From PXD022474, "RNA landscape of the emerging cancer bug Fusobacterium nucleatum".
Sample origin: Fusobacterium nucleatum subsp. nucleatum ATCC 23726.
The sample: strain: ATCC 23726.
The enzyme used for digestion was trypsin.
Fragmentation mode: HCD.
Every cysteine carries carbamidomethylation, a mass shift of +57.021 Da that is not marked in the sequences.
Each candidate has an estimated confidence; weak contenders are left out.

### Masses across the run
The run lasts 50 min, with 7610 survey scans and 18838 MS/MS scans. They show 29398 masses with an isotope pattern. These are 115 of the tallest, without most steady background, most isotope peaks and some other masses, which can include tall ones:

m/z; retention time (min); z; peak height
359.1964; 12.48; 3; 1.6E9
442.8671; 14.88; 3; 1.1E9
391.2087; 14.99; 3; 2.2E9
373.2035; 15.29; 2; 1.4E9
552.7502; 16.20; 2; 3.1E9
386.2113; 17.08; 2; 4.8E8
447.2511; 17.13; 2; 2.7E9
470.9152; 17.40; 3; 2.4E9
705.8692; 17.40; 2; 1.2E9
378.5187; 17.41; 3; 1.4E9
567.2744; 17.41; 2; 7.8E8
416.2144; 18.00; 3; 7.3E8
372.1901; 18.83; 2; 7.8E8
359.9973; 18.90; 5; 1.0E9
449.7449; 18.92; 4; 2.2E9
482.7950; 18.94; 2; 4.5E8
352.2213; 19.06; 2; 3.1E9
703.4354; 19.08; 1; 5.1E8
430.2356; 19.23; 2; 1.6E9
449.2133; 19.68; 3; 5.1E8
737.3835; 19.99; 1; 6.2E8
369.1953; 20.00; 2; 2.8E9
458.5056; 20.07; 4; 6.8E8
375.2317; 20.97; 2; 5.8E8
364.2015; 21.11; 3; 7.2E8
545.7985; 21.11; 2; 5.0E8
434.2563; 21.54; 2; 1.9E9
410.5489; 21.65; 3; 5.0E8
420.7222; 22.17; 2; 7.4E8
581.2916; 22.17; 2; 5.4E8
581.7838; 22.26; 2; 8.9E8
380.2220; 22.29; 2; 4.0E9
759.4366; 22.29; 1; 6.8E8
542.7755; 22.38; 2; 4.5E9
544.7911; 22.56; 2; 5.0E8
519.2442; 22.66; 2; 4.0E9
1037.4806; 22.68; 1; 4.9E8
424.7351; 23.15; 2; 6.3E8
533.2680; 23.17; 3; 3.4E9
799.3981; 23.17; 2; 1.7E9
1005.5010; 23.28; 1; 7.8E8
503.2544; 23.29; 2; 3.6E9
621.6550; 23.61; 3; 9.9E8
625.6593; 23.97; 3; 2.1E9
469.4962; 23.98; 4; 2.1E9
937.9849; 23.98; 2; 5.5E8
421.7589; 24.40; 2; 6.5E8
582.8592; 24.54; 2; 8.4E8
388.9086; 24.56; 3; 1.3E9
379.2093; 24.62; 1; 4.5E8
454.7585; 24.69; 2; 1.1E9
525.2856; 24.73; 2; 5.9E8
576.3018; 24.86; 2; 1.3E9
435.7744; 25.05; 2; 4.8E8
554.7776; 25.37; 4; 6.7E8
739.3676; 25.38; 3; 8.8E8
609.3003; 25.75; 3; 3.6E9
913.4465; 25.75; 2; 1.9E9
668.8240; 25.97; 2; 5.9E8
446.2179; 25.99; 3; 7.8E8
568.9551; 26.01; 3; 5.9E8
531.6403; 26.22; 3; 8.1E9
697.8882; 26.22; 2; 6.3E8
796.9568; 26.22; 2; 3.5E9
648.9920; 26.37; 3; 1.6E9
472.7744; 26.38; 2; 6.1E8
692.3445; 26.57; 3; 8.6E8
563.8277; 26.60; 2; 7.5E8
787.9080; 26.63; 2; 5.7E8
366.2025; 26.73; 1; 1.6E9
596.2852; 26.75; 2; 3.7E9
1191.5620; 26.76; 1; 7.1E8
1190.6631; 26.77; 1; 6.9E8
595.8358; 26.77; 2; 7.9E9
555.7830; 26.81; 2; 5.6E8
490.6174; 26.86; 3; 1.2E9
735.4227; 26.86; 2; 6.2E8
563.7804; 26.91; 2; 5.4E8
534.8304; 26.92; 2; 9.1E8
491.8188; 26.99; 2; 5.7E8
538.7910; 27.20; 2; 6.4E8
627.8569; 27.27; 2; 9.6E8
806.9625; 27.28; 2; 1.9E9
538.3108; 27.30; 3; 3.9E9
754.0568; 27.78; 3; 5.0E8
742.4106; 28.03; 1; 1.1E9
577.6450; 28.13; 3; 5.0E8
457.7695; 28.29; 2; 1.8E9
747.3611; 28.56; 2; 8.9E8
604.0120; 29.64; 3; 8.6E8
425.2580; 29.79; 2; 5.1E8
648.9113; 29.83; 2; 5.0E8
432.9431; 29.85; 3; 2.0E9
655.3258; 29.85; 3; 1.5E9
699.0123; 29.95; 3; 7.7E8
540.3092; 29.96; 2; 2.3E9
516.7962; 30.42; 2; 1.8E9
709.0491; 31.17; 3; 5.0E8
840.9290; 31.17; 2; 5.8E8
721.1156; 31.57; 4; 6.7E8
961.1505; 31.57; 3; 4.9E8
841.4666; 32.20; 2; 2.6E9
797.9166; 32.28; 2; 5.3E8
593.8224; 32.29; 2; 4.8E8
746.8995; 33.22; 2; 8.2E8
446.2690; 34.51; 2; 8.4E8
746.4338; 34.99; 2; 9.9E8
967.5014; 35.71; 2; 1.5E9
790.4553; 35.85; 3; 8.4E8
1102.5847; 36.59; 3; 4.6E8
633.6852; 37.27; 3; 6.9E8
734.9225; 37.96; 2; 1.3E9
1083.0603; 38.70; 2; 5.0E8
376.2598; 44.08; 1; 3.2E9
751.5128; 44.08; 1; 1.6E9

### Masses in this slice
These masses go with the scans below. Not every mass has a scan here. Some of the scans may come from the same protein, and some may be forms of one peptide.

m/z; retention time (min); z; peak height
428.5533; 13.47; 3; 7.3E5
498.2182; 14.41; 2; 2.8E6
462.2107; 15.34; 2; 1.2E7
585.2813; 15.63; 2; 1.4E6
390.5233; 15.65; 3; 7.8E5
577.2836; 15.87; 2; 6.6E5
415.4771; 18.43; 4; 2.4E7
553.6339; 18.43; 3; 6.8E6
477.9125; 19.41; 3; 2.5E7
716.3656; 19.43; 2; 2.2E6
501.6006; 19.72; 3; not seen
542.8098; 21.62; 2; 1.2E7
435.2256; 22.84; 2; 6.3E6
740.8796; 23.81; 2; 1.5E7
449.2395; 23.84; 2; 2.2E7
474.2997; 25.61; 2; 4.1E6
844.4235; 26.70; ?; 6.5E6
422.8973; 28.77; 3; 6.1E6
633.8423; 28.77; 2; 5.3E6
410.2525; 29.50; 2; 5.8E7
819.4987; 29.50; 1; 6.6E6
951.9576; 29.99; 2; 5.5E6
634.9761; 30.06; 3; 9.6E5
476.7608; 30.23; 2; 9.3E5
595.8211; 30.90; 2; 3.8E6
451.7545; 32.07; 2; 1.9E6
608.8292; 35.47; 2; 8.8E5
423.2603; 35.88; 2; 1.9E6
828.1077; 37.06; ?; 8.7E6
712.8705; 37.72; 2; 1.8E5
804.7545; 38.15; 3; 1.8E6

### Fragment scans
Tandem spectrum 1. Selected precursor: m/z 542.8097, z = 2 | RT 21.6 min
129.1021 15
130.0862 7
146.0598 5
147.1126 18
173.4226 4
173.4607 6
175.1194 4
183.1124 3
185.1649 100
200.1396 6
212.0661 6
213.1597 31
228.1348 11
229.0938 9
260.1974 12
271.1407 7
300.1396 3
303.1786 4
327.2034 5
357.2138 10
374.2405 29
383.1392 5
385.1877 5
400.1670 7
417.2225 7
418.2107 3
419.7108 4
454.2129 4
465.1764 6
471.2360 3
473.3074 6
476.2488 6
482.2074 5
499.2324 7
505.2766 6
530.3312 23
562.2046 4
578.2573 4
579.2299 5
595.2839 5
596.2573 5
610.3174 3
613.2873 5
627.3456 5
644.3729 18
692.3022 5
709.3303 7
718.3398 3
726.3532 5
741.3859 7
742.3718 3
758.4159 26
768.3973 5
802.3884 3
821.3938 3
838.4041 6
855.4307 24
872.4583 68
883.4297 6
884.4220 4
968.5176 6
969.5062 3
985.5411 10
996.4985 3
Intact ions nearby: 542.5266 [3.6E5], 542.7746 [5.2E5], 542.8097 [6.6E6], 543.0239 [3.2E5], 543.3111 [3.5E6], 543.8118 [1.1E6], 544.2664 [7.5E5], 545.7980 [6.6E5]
Annotated peaks: y1 +K (147.1126), y2 +I (260.1974), y3 +N (374.2405), y4 +V (473.3074), y5 +G (530.3312), y6 +N (644.3729), y7 +N (758.4159), y8 +N (872.4583), y9 +L (985.5411), b2 +VL (213.1597), b3 +N (327.2034), y1-18 (129.1021), y1-17 (130.0862), y3-17 (357.2138), y6-17 (627.3456), y7-17 (741.3859), y8-17 (855.4307), y9-17 (968.5176), b6-17 (595.2839), a2 (185.1649), int. LN-28 (200.1396), int. LN (228.1348), int. NN (229.0938), int. NGV (271.1407)
Candidate sequences: {"VLNNNGVNIK": "confident, 99%"}
Protein: a variant or close relative of Galactokinase (galK, Q8RHD0)

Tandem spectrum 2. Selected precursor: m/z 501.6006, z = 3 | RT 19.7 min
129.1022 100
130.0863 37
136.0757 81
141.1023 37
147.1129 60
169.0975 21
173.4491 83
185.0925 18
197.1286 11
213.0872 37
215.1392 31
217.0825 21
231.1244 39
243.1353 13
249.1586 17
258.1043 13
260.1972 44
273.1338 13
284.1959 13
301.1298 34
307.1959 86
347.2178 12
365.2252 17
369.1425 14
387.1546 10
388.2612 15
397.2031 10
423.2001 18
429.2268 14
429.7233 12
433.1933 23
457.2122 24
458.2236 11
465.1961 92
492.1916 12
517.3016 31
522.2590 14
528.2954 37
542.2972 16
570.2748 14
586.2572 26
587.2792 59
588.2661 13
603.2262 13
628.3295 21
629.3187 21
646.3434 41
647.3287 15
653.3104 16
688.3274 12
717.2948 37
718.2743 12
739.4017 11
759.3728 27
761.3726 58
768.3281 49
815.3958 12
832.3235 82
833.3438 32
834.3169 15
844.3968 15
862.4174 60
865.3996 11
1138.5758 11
Annotated peaks: y1 +K (147.1129), y2 +L (260.1972), y3 +Q (388.2612), y4 +E (517.3016), y5 +E (646.3434), y6 +D (761.3726), y7 +T (862.4174), y9 +YI (1138.5758), b3 +VKH (365.2252), b4 +Y (528.2954), b7^2+ +ITD (429.2268), y1-18 (129.1022), y1-17 (130.0863), y5-18 (628.3295), y5-17 (629.3187), y7-18 (844.3968), y7-17^2+ (423.2001), b3-18 (347.2178), int. EEQ-18 (369.1425), int. EEQ (387.1546), imm. Y (136.0757)
Candidate sequences: {"VKHYITDEEQLK": "confident, 99%"}
Protein: Galactokinase (galK, Q8RHD0)

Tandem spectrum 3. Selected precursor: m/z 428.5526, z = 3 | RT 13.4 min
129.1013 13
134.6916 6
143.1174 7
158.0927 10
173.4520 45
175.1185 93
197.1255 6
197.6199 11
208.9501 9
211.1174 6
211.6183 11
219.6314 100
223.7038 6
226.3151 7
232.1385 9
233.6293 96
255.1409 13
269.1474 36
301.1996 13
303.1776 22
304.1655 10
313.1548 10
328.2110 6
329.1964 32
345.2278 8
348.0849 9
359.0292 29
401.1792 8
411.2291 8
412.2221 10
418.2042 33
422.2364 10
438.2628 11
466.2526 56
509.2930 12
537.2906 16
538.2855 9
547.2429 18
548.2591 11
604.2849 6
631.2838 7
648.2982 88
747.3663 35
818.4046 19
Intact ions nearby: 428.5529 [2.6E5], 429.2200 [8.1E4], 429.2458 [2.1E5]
Annotated peaks: y1 +R (175.1185), y2 +E (304.1655), y3 +N (418.2042), y4 +E (547.2429), y5 +T (648.2982), y6 +V (747.3663), y7 +A (818.4046), b3 +RAT (329.1964), b4 +H (466.2526), b4^2+ (233.6293), b5 +A (537.2906), b5^2+ (269.1474), y1-17 (158.0927), y3-17 (401.1792), b2-17 (211.1174), a3 (301.1996), a5 (509.2930)
Candidate sequences: {"RATHAVTENER": "confident, 99%"}
Protein: Galactokinase (galK, Q8RHD0)

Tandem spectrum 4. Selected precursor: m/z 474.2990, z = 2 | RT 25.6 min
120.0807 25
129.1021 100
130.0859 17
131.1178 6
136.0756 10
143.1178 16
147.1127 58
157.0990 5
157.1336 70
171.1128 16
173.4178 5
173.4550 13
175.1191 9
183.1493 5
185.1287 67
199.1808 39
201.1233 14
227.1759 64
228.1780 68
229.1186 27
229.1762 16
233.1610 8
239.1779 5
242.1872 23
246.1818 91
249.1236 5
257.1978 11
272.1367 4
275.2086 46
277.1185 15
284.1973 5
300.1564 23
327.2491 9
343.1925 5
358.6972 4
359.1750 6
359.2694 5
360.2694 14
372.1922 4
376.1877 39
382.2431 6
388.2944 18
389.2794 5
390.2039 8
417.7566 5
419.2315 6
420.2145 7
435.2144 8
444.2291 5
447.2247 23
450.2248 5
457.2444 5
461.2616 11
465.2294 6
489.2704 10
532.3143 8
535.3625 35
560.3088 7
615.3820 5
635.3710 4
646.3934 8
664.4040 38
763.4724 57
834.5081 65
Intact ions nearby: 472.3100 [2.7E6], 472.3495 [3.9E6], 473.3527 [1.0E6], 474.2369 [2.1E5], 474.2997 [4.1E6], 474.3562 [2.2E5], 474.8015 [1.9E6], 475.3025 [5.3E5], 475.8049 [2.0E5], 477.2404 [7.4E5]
Annotated peaks: y1 +K (147.1127), y2 +K (275.2086), y3 +L (388.2944), y4 +F (535.3625), y5 +E (664.4040), y6 +V (763.4724), y6^2+ (382.2431), y7 +A (834.5081), y7^2+ (417.7566), b2 +IA (185.1287), b3 +V (284.1973), b5 +EF (560.3088), y1-18 (129.1021), y1-17 (130.0859), y2-18 (257.1978), y5-18 (646.3934), a2 (157.1336), a5 (532.3143), int. AVE (300.1564), int. EFL-18 (372.1922), int. VEF (376.1877), int. EFL (390.2039), int. AVEF (447.2247), int. VEFL (489.2704), imm. F (120.0807)
Candidate sequences: {"IAVEFLKK": "confident, 99%"}
Protein: Galactokinase (galK, Q8RHD0)

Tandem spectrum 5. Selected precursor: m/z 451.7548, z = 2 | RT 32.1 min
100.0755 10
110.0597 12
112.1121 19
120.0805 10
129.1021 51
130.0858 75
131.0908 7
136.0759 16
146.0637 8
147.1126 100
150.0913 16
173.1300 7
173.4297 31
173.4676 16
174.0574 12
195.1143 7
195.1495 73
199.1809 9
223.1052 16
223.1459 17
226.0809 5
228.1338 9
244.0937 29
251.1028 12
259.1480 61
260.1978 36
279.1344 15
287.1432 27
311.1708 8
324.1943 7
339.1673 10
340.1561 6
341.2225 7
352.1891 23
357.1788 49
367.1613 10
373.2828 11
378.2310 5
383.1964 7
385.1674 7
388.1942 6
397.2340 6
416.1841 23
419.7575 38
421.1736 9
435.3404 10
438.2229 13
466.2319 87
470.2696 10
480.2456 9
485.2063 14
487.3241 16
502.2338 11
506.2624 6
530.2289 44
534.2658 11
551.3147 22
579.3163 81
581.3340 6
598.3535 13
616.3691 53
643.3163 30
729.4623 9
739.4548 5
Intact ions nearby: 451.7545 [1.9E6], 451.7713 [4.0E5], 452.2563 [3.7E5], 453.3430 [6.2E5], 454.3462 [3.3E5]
Annotated peaks: y1 +K (147.1126), y2 +I (260.1978), y3 +L (373.2828), y4 +N (487.3241), y5 +E (616.3691), y6 +L (729.4623), b1 +[Acetyl]-M (174.0574), b2 +L (287.1432), b3 +E (416.1841), b4 +N (530.2289), b5 +L (643.3163), y1-18 (129.1021), y1-17 (130.0858), y5-18 (598.3535), a1 (146.0637), a2 (259.1480), a3 (388.1942), a4 (502.2338), int. LEN-18 (339.1673), int. LEN (357.1788), y1-17 13C (131.0908)
Candidate sequences: {"[Acetyl]-MLENLIK": "confident, 99%"}
Protein: Galactokinase (galK, Q8RHD0)

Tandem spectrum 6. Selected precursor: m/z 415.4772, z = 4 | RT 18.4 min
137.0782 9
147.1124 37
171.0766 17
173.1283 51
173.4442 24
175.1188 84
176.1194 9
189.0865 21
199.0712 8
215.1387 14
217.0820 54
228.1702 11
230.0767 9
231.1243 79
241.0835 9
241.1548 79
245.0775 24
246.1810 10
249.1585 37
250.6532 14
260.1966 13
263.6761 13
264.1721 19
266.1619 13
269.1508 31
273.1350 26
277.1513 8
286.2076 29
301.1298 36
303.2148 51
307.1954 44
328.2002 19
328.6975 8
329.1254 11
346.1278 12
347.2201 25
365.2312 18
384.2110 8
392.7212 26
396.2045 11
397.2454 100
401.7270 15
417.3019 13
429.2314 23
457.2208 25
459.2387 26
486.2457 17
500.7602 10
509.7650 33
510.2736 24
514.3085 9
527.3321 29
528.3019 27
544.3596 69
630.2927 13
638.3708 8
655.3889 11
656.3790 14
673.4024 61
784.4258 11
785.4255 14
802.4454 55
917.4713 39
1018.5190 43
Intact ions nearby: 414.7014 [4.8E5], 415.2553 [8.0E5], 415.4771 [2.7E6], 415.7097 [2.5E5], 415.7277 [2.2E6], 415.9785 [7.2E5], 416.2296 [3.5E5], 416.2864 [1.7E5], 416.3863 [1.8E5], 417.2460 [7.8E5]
Against scan 2, the neutral mass is about 156.10 Da heavier. Shared peaks include that scan's b3, b4 and b7^2+. Moved by the same mass: that scan's y1 to 303.2148 (y2 here), y3 to 544.3596 (y4 here), y4 to 673.4024 (y5 here), y5 to 802.4454 (y6 here), y6 to 917.4713 (y7 here).
Annotated peaks: y1 +R (175.1188), y2 +K (303.2148), y4 +QL (544.3596), y5 +E (673.4024), y6 +E (802.4454), y6^2+ (401.7270), y7 +D (917.4713), y7^2+ (459.2387), y8 +T (1018.5190), y8^2+ (509.7650), b2 +VK (228.1702), b3 +H (365.2312), b4 +Y (528.3019), b7^2+ +ITD (429.2314), y4-17 (527.3321), y4-17^2+ (264.1721), y5-18 (655.3889), y5-17 (656.3790), y5-18^2+ (328.2002), y6-18 (784.4258), y6-17 (785.4255), y6-18^2+ (392.7212), y8-18^2+ (500.7602), b3-18 (347.2201), int. TD-28 (189.0865), int. TD-18 (199.0712), int. IT (215.1387), int. TD (217.0820), int. DE (245.0775), int. KH (266.1619), int. HY-28 (273.1350), int. HY (301.1298), int. TDE (346.1278)
Candidate sequences: {"VKHYITDEEQLKR": "confident, 99%"}
Protein: Galactokinase (galK, Q8RHD0)

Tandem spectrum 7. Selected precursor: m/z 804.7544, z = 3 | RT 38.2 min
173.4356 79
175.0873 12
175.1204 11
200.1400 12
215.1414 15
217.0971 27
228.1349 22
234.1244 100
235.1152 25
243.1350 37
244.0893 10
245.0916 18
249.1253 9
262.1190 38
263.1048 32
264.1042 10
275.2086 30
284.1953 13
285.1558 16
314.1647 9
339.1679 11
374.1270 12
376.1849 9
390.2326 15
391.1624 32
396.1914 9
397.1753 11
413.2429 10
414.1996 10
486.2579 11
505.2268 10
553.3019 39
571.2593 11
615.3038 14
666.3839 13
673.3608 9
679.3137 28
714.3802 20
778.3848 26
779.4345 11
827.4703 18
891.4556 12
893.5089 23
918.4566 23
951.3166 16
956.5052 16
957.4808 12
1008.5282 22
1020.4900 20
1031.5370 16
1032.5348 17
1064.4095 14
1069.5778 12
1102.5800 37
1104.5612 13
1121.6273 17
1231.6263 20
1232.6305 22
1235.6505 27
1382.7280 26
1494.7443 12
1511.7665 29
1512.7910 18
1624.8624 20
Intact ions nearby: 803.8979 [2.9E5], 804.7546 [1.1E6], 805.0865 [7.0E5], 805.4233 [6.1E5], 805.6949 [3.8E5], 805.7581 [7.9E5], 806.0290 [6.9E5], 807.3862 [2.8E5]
Annotated peaks: y2 +KK (275.2086), y3 +D (390.2326), y4 +Y (553.3019), y5 +I (666.3839), y7 +NL (893.5089), y8 +D (1008.5282), y9 +L (1121.6273), y10 +N (1235.6505), y11 +F (1382.7280), y12 +E (1511.7665), y13 +I (1624.8624), b2 +NF (262.1190), b3 +E (391.1624), y12-17 (1494.7443), b2-17 (245.0916), a2 (234.1244), int. LGI (284.1953), int. NLG (285.1558), int. GIIE (413.2429), int. ENLG (414.1996)
Candidate sequences: {"NFENLGIIEFNLDNLIYDKK": "confident, 99%"}
Protein: Galactokinase (galK, Q8RHD0)

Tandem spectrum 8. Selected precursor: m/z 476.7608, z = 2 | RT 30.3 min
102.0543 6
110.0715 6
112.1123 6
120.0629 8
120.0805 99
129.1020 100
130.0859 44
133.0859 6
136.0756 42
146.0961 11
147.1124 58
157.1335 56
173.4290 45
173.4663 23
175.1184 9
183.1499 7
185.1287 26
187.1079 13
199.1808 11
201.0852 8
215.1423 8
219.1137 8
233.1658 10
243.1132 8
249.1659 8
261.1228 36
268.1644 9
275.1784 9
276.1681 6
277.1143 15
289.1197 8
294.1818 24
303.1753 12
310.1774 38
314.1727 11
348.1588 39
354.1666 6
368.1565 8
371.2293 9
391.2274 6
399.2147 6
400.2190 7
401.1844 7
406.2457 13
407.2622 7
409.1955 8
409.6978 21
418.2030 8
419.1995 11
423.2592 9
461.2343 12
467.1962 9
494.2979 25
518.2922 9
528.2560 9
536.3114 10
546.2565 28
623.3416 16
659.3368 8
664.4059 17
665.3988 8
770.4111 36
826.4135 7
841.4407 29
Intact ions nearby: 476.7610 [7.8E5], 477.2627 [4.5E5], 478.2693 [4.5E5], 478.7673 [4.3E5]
Annotated peaks: y1 +K (147.1124), y2 +F (294.1818), y3 +I (407.2622), y4 +E (536.3114), y5 +K (664.4059), y6^2+ +F (406.2457), b2 +[Delta:H(2)C(2)]-DF (289.1197), b4 +KE (546.2565), b5 +I (659.3368), y1-18 (129.1020), y1-17 (130.0859), y4-18 (518.2922), a2 (261.1228), int. KEI (371.2293), imm. E (102.0543), imm. F (120.0805)
Candidate sequences: {"[Delta:H(2)C(2)]-DFKEIFK": "fairly confident, 85%"}
Protein: Galactokinase (galK, Q8RHD0)

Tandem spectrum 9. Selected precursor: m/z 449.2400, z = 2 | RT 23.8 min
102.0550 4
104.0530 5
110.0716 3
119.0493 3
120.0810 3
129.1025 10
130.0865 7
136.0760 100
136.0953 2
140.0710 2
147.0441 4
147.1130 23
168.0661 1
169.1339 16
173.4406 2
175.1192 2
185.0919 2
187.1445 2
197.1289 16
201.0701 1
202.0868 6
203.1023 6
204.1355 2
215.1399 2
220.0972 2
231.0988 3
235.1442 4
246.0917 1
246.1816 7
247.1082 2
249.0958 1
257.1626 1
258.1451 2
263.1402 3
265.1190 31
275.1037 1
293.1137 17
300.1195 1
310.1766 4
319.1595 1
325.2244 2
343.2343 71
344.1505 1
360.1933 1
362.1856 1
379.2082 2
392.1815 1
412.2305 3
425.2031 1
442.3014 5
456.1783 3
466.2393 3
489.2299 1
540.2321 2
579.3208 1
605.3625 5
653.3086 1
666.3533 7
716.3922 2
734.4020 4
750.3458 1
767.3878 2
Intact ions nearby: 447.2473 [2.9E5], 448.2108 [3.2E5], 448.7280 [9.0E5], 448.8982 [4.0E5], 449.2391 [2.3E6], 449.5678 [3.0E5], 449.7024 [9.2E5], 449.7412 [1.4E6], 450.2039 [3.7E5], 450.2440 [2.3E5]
Annotated peaks: y1 +K (147.1130), y2 +V (246.1816), y3 +P (343.2343), y4 +V (442.3014), y5 +Y (605.3625), y6 +E (734.4020), b2 +YE (293.1137), b3 +Y (456.1783), y1-18 (129.1025), y1-17 (130.0865), y3-18 (325.2244), y6-18 (716.3922), b2-18 (275.1037), a2 (265.1190), int. VP-28 (169.1339), int. VP (197.1289), int. YV-28 (235.1442), int. YV (263.1402), int. YVP (360.1933), int. EYV (392.1815), imm. E (102.0550), imm. Y (136.0760)
Candidate sequences: {"YEYVPVK": "confident, 99%"}
Protein: Galactokinase (galK, Q8RHD0)

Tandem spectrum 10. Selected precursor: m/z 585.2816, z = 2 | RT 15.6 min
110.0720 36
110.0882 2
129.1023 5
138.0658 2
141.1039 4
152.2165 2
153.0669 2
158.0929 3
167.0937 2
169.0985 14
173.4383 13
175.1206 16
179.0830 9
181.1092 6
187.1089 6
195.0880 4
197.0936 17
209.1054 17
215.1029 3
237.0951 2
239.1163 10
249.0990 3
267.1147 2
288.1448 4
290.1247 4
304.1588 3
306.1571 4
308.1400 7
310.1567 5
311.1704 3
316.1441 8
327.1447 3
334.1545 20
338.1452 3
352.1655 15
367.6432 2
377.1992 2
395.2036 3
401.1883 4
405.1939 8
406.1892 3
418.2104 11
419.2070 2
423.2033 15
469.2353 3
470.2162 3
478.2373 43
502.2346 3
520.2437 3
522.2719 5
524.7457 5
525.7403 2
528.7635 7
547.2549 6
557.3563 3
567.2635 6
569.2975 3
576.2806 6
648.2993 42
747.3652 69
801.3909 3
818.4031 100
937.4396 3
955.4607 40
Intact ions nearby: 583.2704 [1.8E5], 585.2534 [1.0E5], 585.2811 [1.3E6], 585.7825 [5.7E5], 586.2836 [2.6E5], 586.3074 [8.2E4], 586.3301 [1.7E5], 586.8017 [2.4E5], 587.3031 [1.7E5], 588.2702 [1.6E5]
Relative to scan 3, the neutral mass is about 114.09 Da lighter. Recurring here: that scan's y1, y2, y3, y4, y5, y6 and y7. Shifted by that mass: that scan's b3 to 215.1029 (b2 here), b4 to 352.1655 (b3 here), b5 to 423.2033 (b4 here).
Annotated peaks: y1 +R (175.1206), y2 +E (304.1588), y3 +N (418.2104), y4 +E (547.2549), y5 +T (648.2993), y6 +V (747.3652), y7 +A (818.4031), y8 +H (955.4607), y8^2+ (478.2373), y9^2+ +T (528.7635), b2 +[Acetyl]-AT (215.1029), b3 +H (352.1655), b4 +A (423.2033), b5 +V (522.2719), y1-17 (158.0929), y5-17^2+ (316.1441), y7-17 (801.3909), y7-17^2+ (401.1883), y8-18 (937.4396), y8-18^2+ (469.2353), y9-17^2+ (520.2437), b2-18 (197.0936), b3-18 (334.1545), b4-18 (405.1939), a2 (187.1089), precursor-18^2+ (576.2806), int. HA-28 (181.1092), int. HA (209.1054), int. TH (239.1163), imm. H (110.0720)
Candidate sequences: {"[Acetyl]-ATHAVTENER": "fairly confident, 85%"}
Protein: Galactokinase (galK, Q8RHD0)

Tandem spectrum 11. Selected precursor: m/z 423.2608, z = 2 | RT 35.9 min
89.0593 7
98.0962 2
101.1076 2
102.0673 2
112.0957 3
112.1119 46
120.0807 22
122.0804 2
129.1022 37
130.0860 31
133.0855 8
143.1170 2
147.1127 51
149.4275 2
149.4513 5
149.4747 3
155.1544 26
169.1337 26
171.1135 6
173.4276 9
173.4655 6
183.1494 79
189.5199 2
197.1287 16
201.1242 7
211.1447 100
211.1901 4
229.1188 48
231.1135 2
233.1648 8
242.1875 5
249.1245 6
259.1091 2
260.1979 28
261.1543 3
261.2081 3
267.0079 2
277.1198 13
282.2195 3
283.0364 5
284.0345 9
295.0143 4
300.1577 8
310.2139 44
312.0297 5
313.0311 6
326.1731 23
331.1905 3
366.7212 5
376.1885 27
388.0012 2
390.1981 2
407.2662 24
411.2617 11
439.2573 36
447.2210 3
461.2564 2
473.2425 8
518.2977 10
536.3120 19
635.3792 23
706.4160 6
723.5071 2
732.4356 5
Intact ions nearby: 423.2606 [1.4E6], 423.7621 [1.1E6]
Annotated peaks: y1 +K (147.1127), y2 +L (260.1979), y3 +F (407.2662), y4 +E (536.3120), y5 +V (635.3792), y6 +A (706.4160), b2 +[Delta:H(2)C(2)]-IA (211.1447), b3 +V (310.2139), b4 +E (439.2573), y1-18 (129.1022), y1-17 (130.0860), y2-18 (242.1875), y4-18 (518.2977), a1 (112.1119), a2 (183.1494), a3 (282.2195), a4 (411.2617), int. AV-28 (143.1170), int. AV (171.1135), int. VE-28 (201.1242), int. VE (229.1188), int. EF-28 (249.1245), int. EF-18 (259.1091), int. EF (277.1198), int. AVE (300.1577), int. VEF (376.1885), imm. K (101.1076), imm. F (120.0807)
Candidate sequences: {"[Delta:H(2)C(2)]-IAVEFLK": "fairly confident, 90%"}
Protein: Galactokinase (galK, Q8RHD0)

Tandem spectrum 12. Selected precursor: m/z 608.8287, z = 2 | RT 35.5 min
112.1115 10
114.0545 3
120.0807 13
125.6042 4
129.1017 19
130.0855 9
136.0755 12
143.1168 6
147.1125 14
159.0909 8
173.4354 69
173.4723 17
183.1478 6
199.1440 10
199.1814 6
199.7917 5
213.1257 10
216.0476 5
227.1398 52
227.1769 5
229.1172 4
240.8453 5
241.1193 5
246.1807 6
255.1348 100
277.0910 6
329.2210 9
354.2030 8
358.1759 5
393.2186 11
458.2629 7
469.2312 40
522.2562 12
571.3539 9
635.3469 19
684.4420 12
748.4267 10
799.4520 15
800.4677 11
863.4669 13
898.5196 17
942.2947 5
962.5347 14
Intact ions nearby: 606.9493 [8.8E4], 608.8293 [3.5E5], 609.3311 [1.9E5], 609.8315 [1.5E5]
Annotated peaks: y1 +K (147.1125), y2 +V (246.1807), y3 +M[Oxidation] (393.2186), y4 +E (522.2562), y5 +I (635.3469), y6 +I (748.4267), y7 +D (863.4669), y8 +V (962.5347), b2 +[Delta:H(2)C(2)]-LD (255.1348), b3 +V (354.2030), b4 +D (469.2312), y1-18 (129.1017), y1-17 (130.0855), y3-64 (329.2210), y4-64 (458.2629), a1 (112.1115), a2 (227.1398), int. II-28 (199.1814), int. II (227.1769), int. DI (229.1172)
Candidate sequences: {"[Delta:H(2)C(2)]-LDVDIIEM[Oxidation]VK": "fairly confident, 90%"}
Protein: Galactokinase (galK, Q8RHD0)

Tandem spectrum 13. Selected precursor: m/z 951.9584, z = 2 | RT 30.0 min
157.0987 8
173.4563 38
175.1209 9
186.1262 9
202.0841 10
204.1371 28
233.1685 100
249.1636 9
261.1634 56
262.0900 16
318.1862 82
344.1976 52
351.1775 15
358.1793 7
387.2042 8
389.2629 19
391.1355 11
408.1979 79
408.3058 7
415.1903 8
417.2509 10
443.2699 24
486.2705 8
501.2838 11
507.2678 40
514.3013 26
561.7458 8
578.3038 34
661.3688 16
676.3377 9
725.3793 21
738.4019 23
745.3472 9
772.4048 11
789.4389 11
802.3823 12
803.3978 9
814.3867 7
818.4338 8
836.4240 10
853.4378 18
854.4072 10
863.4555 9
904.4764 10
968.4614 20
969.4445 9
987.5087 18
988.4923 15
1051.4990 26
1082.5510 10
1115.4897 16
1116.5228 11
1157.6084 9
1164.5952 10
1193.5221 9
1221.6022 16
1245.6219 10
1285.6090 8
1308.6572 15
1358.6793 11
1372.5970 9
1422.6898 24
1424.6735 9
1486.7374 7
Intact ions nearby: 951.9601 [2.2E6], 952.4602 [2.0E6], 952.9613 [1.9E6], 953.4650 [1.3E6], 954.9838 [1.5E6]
Annotated peaks: y2 +GK (204.1371), y3 +M[Oxidation] (351.1775), y4 +G (408.1979), y5 +V (507.2678), y6 +A (578.3038), y7 +F (725.3793), y8 +Q (853.4378), y9 +D (968.4614), y10 +M[Oxidation] (1115.4897), y12 +GI (1285.6090), b2 +FI (261.1634), b3 +G (318.1862), b4 +V (417.2509), y2-18 (186.1262), y4-64 (344.1976), y5-64 (443.2699), y8-64 (789.4389), y10-64 (1051.4990), y11-64 (1164.5952), y12-64 (1221.6022), y14-64 (1422.6898), a2 (233.1685), a4 (389.2629), int. GV (157.0987), int. NS (202.0841), int. GM[Oxidation]G (262.0900), int. GVNS (358.1793), int. M[Oxidation]DQ (391.1355)
Candidate sequences: {"FIGVNSGIM[Oxidation]DQFAVGM[Oxidation]GK": "confident, 99%"}
Protein: Galactokinase (galK, Q8RHD0)

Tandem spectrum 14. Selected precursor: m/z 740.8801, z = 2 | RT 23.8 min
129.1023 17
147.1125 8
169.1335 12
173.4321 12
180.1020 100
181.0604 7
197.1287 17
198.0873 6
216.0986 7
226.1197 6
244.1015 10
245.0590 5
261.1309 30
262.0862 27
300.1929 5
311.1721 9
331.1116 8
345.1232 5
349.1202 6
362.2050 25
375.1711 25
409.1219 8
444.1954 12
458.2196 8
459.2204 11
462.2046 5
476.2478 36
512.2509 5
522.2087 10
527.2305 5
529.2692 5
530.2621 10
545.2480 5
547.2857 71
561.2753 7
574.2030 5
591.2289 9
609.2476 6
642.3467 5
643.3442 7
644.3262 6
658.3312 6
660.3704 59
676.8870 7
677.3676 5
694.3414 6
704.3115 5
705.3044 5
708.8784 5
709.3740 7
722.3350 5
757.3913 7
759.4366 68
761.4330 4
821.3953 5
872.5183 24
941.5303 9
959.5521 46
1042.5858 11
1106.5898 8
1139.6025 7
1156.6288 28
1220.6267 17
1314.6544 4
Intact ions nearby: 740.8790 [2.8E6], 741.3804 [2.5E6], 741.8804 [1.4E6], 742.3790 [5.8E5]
Annotated peaks: y1 +K (147.1125), y3 +TN (362.2050), y4 +N (476.2478), y5 +A (547.2857), y6 +I (660.3704), y7 +V (759.4366), y8 +I (872.5183), y9 +S (959.5521), y10 +M[Oxidation] (1106.5898), y11 +N (1220.6267), b2 +LM[Oxidation] (261.1309), b3 +N (375.1711), b4 +M[Oxidation] (522.2087), b5 +S (609.2476), b6 +I (722.3350), b7 +V (821.3953), y1-18 (129.1023), y4-17 (459.2204), y5-18 (529.2692), y5-17 (530.2621), y6-18 (642.3467), y6-17 (643.3442), y9-18 (941.5303), y11-64 (1156.6288), b2-64 (197.1287), b3-64 (311.1721), b5-18 (591.2289), b6-18 (704.3115), b6-17 (705.3044), b7-64 (757.3913), precursor-64^2+ (708.8784), int. NT-18 (198.0873), int. NT (216.0986), int. M[Oxidation]N (262.0862), int. SIV (300.1929), int. NM[Oxidation]S (349.1202), int. M[Oxidation]NM[Oxidation] (409.1219), int. NM[Oxidation]SI (462.2046), precursor-64^2+ 13C (709.3740)
Candidate sequences: {"LM[Oxidation]NM[Oxidation]SIVIANTNK": "confident, 99%"}
Protein: a variant or close relative of Galactokinase (galK, Q8RHD0)

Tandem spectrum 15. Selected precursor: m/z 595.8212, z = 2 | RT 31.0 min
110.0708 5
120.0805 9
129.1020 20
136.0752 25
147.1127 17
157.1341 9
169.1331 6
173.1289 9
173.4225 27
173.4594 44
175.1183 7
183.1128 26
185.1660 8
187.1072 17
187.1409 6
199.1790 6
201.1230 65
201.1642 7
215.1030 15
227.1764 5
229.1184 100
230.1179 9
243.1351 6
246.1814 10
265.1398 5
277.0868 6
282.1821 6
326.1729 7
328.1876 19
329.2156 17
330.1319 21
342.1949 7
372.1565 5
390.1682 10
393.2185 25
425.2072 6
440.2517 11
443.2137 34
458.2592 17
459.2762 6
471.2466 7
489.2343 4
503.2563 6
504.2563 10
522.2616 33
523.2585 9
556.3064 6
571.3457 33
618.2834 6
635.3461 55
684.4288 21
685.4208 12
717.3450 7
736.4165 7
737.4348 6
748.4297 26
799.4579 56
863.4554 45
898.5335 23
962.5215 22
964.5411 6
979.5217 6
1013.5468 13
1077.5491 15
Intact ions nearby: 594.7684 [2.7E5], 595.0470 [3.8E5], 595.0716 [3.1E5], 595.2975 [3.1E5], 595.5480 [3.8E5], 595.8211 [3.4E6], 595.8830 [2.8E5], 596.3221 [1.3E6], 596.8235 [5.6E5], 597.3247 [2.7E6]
Relative to scan 12, this peptide measures about 26.02 Da lighter. The peaks in common include scan 12's y1, y2, y3, y4, y5, y6, y7 and y8. Shifted by that mass: scan 12's b2 to 229.1184, b3 to 328.1876, b4 to 443.2137.
Annotated peaks: y1 +K (147.1127), y2 +V (246.1814), y3 +M[Oxidation] (393.2185), y4 +E (522.2616), y5 +I (635.3461), y6 +I (748.4297), y7 +D (863.4554), y8 +V (962.5215), y9 +D (1077.5491), b2 +LD (229.1184), b3 +V (328.1876), b4 +D (443.2137), y1-18 (129.1020), y4-64 (458.2592), y4-18 (504.2563), y5-64 (571.3457), y6-64 (684.4288), y7-64 (799.4579), y9-64 (1013.5468), b4-18 (425.2072), a2 (201.1230), int. DV-28 (187.1072), int. II-28 (199.1790), int. DV (215.1030), int. II (227.1764), int. IE (243.1351), int. EM[Oxidation] (277.0868), int. DVD (330.1319), int. IEM[Oxidation]-18 (372.1565), int. IEM[Oxidation] (390.1682), int. DIIE (471.2466), int. IIEM[Oxidation] (503.2563)
Candidate sequences: {"LDVDIIEM[Oxidation]VK": "confident, 99%"}
Protein: Galactokinase (galK, Q8RHD0)

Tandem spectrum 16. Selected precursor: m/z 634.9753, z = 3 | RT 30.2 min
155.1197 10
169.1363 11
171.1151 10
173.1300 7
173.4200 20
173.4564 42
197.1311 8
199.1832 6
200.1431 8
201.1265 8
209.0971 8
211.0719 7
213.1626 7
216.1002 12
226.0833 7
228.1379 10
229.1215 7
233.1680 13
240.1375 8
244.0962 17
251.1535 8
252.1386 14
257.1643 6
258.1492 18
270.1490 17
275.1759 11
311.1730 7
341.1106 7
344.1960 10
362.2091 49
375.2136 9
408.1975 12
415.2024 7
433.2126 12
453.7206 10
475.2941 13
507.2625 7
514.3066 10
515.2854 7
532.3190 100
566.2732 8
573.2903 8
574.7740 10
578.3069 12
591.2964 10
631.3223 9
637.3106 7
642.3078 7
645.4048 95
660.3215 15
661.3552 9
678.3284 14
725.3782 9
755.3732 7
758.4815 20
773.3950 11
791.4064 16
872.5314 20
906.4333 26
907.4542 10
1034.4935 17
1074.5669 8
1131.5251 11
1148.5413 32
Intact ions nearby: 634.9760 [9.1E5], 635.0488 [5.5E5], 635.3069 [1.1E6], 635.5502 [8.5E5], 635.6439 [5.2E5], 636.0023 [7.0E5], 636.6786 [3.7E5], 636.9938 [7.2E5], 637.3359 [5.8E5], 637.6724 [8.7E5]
Same neutral mass as scan 13, at another charge and at about the same time. The peaks in common include scan 13's y4, y5, y6 and y7.
Annotated peaks: y4 (408.1975), y5 +V (507.2625), y6 +A (578.3069), y7 +F (725.3782), a2 (233.1680)
Candidate sequences: {"FIGVNSGIM[Oxidation]DQFAVGM[Oxidation]GK": "tentative, 60%"}
Protein: Galactokinase (galK, Q8RHD0), if the peptide is right

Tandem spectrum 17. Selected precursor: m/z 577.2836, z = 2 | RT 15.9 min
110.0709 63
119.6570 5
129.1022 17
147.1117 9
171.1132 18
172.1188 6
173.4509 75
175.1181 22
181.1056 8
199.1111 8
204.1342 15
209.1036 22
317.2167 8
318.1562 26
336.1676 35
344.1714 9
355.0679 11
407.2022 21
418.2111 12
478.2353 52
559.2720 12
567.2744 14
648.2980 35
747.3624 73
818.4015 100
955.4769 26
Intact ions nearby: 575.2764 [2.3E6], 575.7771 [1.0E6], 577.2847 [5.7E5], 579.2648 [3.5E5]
Against scan 10, the neutral mass is about 16.00 Da lighter. The peaks in common include scan 10's y1, y3, y5, y6, y7, y8 and y8^2+. Moved by the same mass: scan 10's b2 to 199.1111, b3 to 336.1676, b4 to 407.2022.
Annotated peaks: y1 +R (175.1181), y3 +NE (418.2111), y5 +TE (648.2980), y6 +V (747.3624), y7 +A (818.4015), y8 +H (955.4769), y8^2+ (478.2353), b2 +[Delta:H(2)C(2)]-AT (199.1111), b3 +H (336.1676), b4 +A (407.2022), b3-18 (318.1562), a2 (171.1132), int. HA (209.1036), imm. H (110.0709)
Candidate sequences: {"[Delta:H(2)C(2)]-ATHAVTENER": "fairly confident, 85%"}
Protein: Galactokinase (galK, Q8RHD0)

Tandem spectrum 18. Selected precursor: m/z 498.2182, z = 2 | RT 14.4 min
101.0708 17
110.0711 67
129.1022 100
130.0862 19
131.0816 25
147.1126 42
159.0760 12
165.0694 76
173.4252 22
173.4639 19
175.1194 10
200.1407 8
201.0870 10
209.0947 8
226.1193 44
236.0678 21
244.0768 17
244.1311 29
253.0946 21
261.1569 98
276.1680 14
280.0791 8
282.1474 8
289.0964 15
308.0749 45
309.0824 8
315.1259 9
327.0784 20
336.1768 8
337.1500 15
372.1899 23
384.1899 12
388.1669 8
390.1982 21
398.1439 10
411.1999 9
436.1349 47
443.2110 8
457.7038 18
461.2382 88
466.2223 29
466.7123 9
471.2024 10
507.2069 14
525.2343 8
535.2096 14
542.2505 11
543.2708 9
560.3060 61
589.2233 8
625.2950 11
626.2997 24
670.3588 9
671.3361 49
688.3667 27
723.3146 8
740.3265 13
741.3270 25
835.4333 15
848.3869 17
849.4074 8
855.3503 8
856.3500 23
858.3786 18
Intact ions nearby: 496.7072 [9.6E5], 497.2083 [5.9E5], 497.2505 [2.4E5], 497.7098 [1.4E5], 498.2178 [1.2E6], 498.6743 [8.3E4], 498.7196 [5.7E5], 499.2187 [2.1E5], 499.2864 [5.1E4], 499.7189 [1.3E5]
Annotated peaks: y1 +K (147.1126), y2 +N (261.1569), y3 +E (390.1982), y4 +A (461.2382), y5 +V (560.3060), y6 +Q (688.3667), y7 +C (848.3869), b2 +M[Oxidation]C (308.0749), b3 +Q (436.1349), b4 +V (535.2096), y1-18 (129.1022), y1-17 (130.0862), y2-17 (244.1311), y3-18 (372.1899), y6-18 (670.3588), y6-17 (671.3361), y6-17^2+ (336.1768), b2-64 (244.0768), b4-64 (471.2024), a2 (280.0791), a4 (507.2069), precursor-64^2+ (466.2223), int. AE (201.0870), int. CQ (289.0964), int. CQV (388.1669), imm. Q (101.0708)
Candidate sequences: {"M[Oxidation]CQVAENK": "confident, 99%"}
Protein: Galactokinase (galK, Q8RHD0)

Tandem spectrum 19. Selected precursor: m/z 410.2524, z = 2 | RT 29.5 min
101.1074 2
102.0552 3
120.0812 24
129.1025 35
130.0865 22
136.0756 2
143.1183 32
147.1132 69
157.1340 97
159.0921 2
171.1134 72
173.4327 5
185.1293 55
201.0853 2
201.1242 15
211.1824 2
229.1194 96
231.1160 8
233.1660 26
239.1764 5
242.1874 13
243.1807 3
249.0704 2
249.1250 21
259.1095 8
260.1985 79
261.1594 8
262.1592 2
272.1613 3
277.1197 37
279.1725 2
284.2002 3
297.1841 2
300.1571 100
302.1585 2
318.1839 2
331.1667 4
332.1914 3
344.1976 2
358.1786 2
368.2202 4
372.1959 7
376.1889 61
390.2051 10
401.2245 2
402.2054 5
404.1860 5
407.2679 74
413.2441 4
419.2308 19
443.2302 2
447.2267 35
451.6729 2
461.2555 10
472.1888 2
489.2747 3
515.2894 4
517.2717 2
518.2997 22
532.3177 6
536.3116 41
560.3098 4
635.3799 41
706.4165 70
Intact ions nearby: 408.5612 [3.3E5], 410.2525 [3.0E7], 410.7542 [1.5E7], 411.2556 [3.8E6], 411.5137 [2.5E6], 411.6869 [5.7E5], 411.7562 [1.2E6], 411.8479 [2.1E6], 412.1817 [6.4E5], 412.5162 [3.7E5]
Relative to scan 11, this peptide measures about 26.02 Da lighter. Shared peaks include scan 11's y1, y2, y3, y4, y5 and y6. Moved by the same mass: that scan's b2 to 185.1293, b3 to 284.2002, b4 to 413.2441.
Annotated peaks: y1 +K (147.1132), y2 +L (260.1985), y3 +F (407.2679), y4 +E (536.3116), y5 +V (635.3799), y6 +A (706.4165), b2 +IA (185.1293), b3 +V (284.2002), b4 +E (413.2441), b5 +F (560.3098), y1-18 (129.1025), y1-17 (130.0865), y2-18 (242.1874), y4-18 (518.2997), a2 (157.1340), a5 (532.3177), int. AV-28 (143.1183), int. AV (171.1134), int. VE-28 (201.1242), int. VE (229.1194), int. FL-28 (233.1660), int. EF-28 (249.1250), int. EF-18 (259.1095), int. FL (261.1594), int. EF (277.1197), int. AVE (300.1571), int. VEF-18 (358.1786), int. EFL-18 (372.1959), int. VEF (376.1889), int. EFL (390.2051), int. AVEF (447.2267), int. VEFL (489.2747), imm. K (101.1074), imm. E (102.0552), imm. F (120.0812)
Candidate sequences: {"IAVEFLK": "confident, 99%"}
Protein: Galactokinase (galK, Q8RHD0)

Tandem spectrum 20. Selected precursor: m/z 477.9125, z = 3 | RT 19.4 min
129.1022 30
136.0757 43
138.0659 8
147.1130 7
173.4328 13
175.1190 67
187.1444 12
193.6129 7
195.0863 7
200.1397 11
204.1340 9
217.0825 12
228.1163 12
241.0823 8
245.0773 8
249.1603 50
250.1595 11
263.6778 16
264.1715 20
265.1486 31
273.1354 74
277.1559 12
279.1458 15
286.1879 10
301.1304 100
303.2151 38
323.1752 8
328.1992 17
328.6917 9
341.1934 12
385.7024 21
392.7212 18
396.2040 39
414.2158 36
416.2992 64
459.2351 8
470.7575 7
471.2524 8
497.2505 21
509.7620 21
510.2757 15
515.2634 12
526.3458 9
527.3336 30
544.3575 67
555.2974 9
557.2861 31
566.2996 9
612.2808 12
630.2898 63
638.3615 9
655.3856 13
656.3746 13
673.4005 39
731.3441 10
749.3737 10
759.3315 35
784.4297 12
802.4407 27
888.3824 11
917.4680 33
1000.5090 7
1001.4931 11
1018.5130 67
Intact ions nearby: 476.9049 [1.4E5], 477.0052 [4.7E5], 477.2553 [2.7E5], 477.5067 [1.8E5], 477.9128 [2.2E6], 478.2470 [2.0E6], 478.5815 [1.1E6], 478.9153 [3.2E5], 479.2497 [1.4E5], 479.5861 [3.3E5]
Compared with scan 6, this peptide measures about 227.16 Da lighter. The peaks in common include scan 6's y2, y4, y5, y6, y7, y7^2+, y8 and y8^2+. Shifted by that mass: scan 6's b4 to 301.1304 (b2 here).
Annotated peaks: y1 +R (175.1190), y2 +K (303.2151), y3 +L (416.2992), y4 +Q (544.3575), y5 +E (673.4005), y6 +E (802.4407), y7 +D (917.4680), y7^2+ (459.2351), y8 +T (1018.5130), y8^2+ (509.7620), y9^2+ +I (566.2996), b2 +HY (301.1304), b3 +I (414.2158), b4 +T (515.2634), b5 +D (630.2898), b6 +E (759.3315), b7 +E (888.3824), y2-17 (286.1879), y3-17^2+ (200.1397), y4-18 (526.3458), y4-17 (527.3336), y4-17^2+ (264.1715), y5-18 (655.3856), y5-17 (656.3746), y5-18^2+ (328.1992), y5-17^2+ (328.6917), y6-18 (784.4297), y6-18^2+ (392.7212), y8-18 (1000.5090), y8-17 (1001.4931), b3-18 (396.2040), b4-18 (497.2505), b5-18 (612.2808), a2 (273.1354), int. TD (217.0825), int. DE (245.0773), int. YI-28 (249.1603), int. YI (277.1559), imm. Y (136.0757)
Candidate sequences: {"HYITDEEQLKR": "confident, 99%"}
Protein: Galactokinase (galK, Q8RHD0)

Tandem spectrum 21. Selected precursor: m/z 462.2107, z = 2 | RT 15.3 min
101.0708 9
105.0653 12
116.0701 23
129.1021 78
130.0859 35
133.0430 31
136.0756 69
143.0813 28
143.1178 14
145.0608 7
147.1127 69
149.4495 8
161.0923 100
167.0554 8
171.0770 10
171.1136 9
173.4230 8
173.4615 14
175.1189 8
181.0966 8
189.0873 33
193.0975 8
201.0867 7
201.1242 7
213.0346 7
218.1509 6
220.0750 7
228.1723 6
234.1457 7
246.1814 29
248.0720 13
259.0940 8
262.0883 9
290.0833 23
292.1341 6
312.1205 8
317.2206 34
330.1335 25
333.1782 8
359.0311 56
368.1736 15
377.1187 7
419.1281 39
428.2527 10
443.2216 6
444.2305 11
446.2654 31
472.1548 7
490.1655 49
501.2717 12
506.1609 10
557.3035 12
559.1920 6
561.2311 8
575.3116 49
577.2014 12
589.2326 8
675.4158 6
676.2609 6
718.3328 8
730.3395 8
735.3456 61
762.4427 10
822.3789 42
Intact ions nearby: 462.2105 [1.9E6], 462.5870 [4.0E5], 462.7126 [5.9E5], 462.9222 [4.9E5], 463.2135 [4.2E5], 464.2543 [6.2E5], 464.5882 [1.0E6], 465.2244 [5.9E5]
Annotated peaks: y1 +K (147.1127), y2 +V (246.1814), y3 +A (317.2206), y4 +E (446.2654), y5 +E (575.3116), y6 +C (735.3456), y6^2+ (368.1736), y7 +S (822.3789), b2 +TS (189.0873), y1-18 (129.1021), y1-17 (130.0859), y2-18 (228.1723), y4-18 (428.2527), y5-18 (557.3035), b2-18 (171.0770), a2 (161.0923), int. AV-28 (143.1178), int. AV (171.1136), int. EA (201.0867), int. SC-28 (220.0750), int. SC (248.0720), int. EE (259.0940), int. CE-28 (262.0883), int. CE (290.0833), int. EEA-18 (312.1205), int. EEA (330.1335), int. SCE (377.1187), int. CEE (419.1281), int. CEEA (490.1655), int. SCEE (506.1609), imm. C(cam) (133.0430)
Candidate sequences: {"TSCEEAVK": "confident, 99%"}
Protein: Galactokinase (galK, Q8RHD0)

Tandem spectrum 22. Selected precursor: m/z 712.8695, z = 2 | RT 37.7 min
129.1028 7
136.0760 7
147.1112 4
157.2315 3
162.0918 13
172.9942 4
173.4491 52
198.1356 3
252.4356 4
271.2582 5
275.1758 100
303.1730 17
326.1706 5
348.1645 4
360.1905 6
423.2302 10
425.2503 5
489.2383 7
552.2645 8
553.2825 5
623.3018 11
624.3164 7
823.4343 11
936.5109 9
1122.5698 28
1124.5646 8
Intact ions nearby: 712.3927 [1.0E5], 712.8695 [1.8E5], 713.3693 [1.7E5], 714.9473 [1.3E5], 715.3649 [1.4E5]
Annotated peaks: y1 +K (147.1112), y3 +FE (423.2302), y4 +E (552.2645), y5 +A (623.3018), y7 +TV (823.4343), y8 +L (936.5109), y10 +GE (1122.5698), b2 +[Delta:H(2)C(2)]-YL (303.1730), b3 +G (360.1905), b4 +E (489.2383), y1-18 (129.1028), y10-17^2+ (553.2825), a1 (162.0918), a2 (275.1758), imm. Y (136.0760)
Candidate sequences: {"[Delta:H(2)C(2)]-YLGELTVAEFEK": "fairly confident, 85%"}
Protein: a variant or close relative of Galactokinase (galK, Q8RHD0)

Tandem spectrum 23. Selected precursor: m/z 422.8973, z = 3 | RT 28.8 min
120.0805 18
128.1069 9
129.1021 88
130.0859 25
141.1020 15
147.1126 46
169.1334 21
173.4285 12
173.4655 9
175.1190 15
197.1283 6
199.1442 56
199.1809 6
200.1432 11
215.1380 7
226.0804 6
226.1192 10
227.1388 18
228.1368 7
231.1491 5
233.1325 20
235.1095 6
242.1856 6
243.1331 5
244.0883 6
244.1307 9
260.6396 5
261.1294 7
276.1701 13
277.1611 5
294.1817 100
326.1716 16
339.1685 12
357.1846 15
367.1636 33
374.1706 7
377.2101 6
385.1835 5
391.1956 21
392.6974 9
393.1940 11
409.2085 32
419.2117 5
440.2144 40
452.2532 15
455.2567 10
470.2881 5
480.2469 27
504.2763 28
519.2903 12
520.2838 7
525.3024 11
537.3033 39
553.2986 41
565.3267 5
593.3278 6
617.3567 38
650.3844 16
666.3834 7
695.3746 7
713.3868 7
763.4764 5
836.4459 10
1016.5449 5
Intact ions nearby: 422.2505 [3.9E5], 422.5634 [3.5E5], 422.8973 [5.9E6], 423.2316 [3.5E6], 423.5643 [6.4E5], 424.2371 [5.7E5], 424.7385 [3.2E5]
Annotated peaks: y1 +K (147.1126), y2 +F (294.1817), y3 +D (409.2085), y4 +K (537.3033), y5 +I (650.3844), y6 +L (763.4764), b2 +M[Oxidation]L (261.1294), y1-18 (129.1021), y1-17 (130.0859), y2-18 (276.1701), y3-18 (391.1956), y4-18 (519.2903), y4-17 (520.2838), y4-17^2+ (260.6396), b2-64 (197.1283), b3-64 (326.1716), b4-64 (440.2144), b5-64 (553.2986), b6-64 (666.3834), a2 (233.1325), imm. F (120.0805)
Candidate sequences: {"M[Oxidation]LENLIKDFK": "confident, 99%"}
Protein: Galactokinase (galK, Q8RHD0)

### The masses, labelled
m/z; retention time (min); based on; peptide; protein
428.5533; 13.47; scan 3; RATHAVTENER; galK
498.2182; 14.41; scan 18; M[Oxidation]CQVAENK; galK
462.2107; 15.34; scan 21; TSCEEAVK; galK
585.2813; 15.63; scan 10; [Acetyl]-ATHAVTENER; galK
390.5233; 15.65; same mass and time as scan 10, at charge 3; [Acetyl]-ATHAVTENER; galK
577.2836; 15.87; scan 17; [Delta:H(2)C(2)]-ATHAVTENER; galK
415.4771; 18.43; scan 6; VKHYITDEEQLKR; galK
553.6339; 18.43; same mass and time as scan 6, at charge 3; VKHYITDEEQLKR; galK
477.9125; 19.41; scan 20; HYITDEEQLKR; galK
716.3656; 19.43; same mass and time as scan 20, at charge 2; HYITDEEQLKR; galK
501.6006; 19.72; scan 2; VKHYITDEEQLK; galK
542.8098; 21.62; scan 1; VLNNNGVNIK; a variant or close relative of galK
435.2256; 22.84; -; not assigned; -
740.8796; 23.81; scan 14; LM[Oxidation]NM[Oxidation]SIVIANTNK; a variant or close relative of galK
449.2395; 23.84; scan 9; YEYVPVK; galK
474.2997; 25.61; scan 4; IAVEFLKK; galK
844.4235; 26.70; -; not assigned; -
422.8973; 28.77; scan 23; M[Oxidation]LENLIKDFK; galK
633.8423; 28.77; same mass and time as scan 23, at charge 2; M[Oxidation]LENLIKDFK; galK
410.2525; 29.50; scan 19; IAVEFLK; galK
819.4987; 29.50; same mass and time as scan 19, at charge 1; IAVEFLK; galK
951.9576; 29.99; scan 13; FIGVNSGIM[Oxidation]DQFAVGM[Oxidation]GK; galK
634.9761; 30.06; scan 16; FIGVNSGIM[Oxidation]DQFAVGM[Oxidation]GK (uncertain); galK, if the peptide is right
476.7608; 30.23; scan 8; [Delta:H(2)C(2)]-DFKEIFK; galK
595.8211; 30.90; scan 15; LDVDIIEM[Oxidation]VK; galK
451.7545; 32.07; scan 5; [Acetyl]-MLENLIK; galK
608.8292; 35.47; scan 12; [Delta:H(2)C(2)]-LDVDIIEM[Oxidation]VK; galK
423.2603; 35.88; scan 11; [Delta:H(2)C(2)]-IAVEFLK; galK
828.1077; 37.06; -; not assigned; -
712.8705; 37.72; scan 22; [Delta:H(2)C(2)]-YLGELTVAEFEK; a variant or close relative of galK
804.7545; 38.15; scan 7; NFENLGIIEFNLDNLIYDKK; galK

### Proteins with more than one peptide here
- Scans 1, 2, 3, 4, 5, 6, 7, 8, 9, 10, 11, 12, 13, 14, 15, 17, 18, 19, 20, 21, 22 and 23: 19 peptides of Galactokinase (galK, Q8RHD0) or of its close relatives. Scan 16 may belong here too.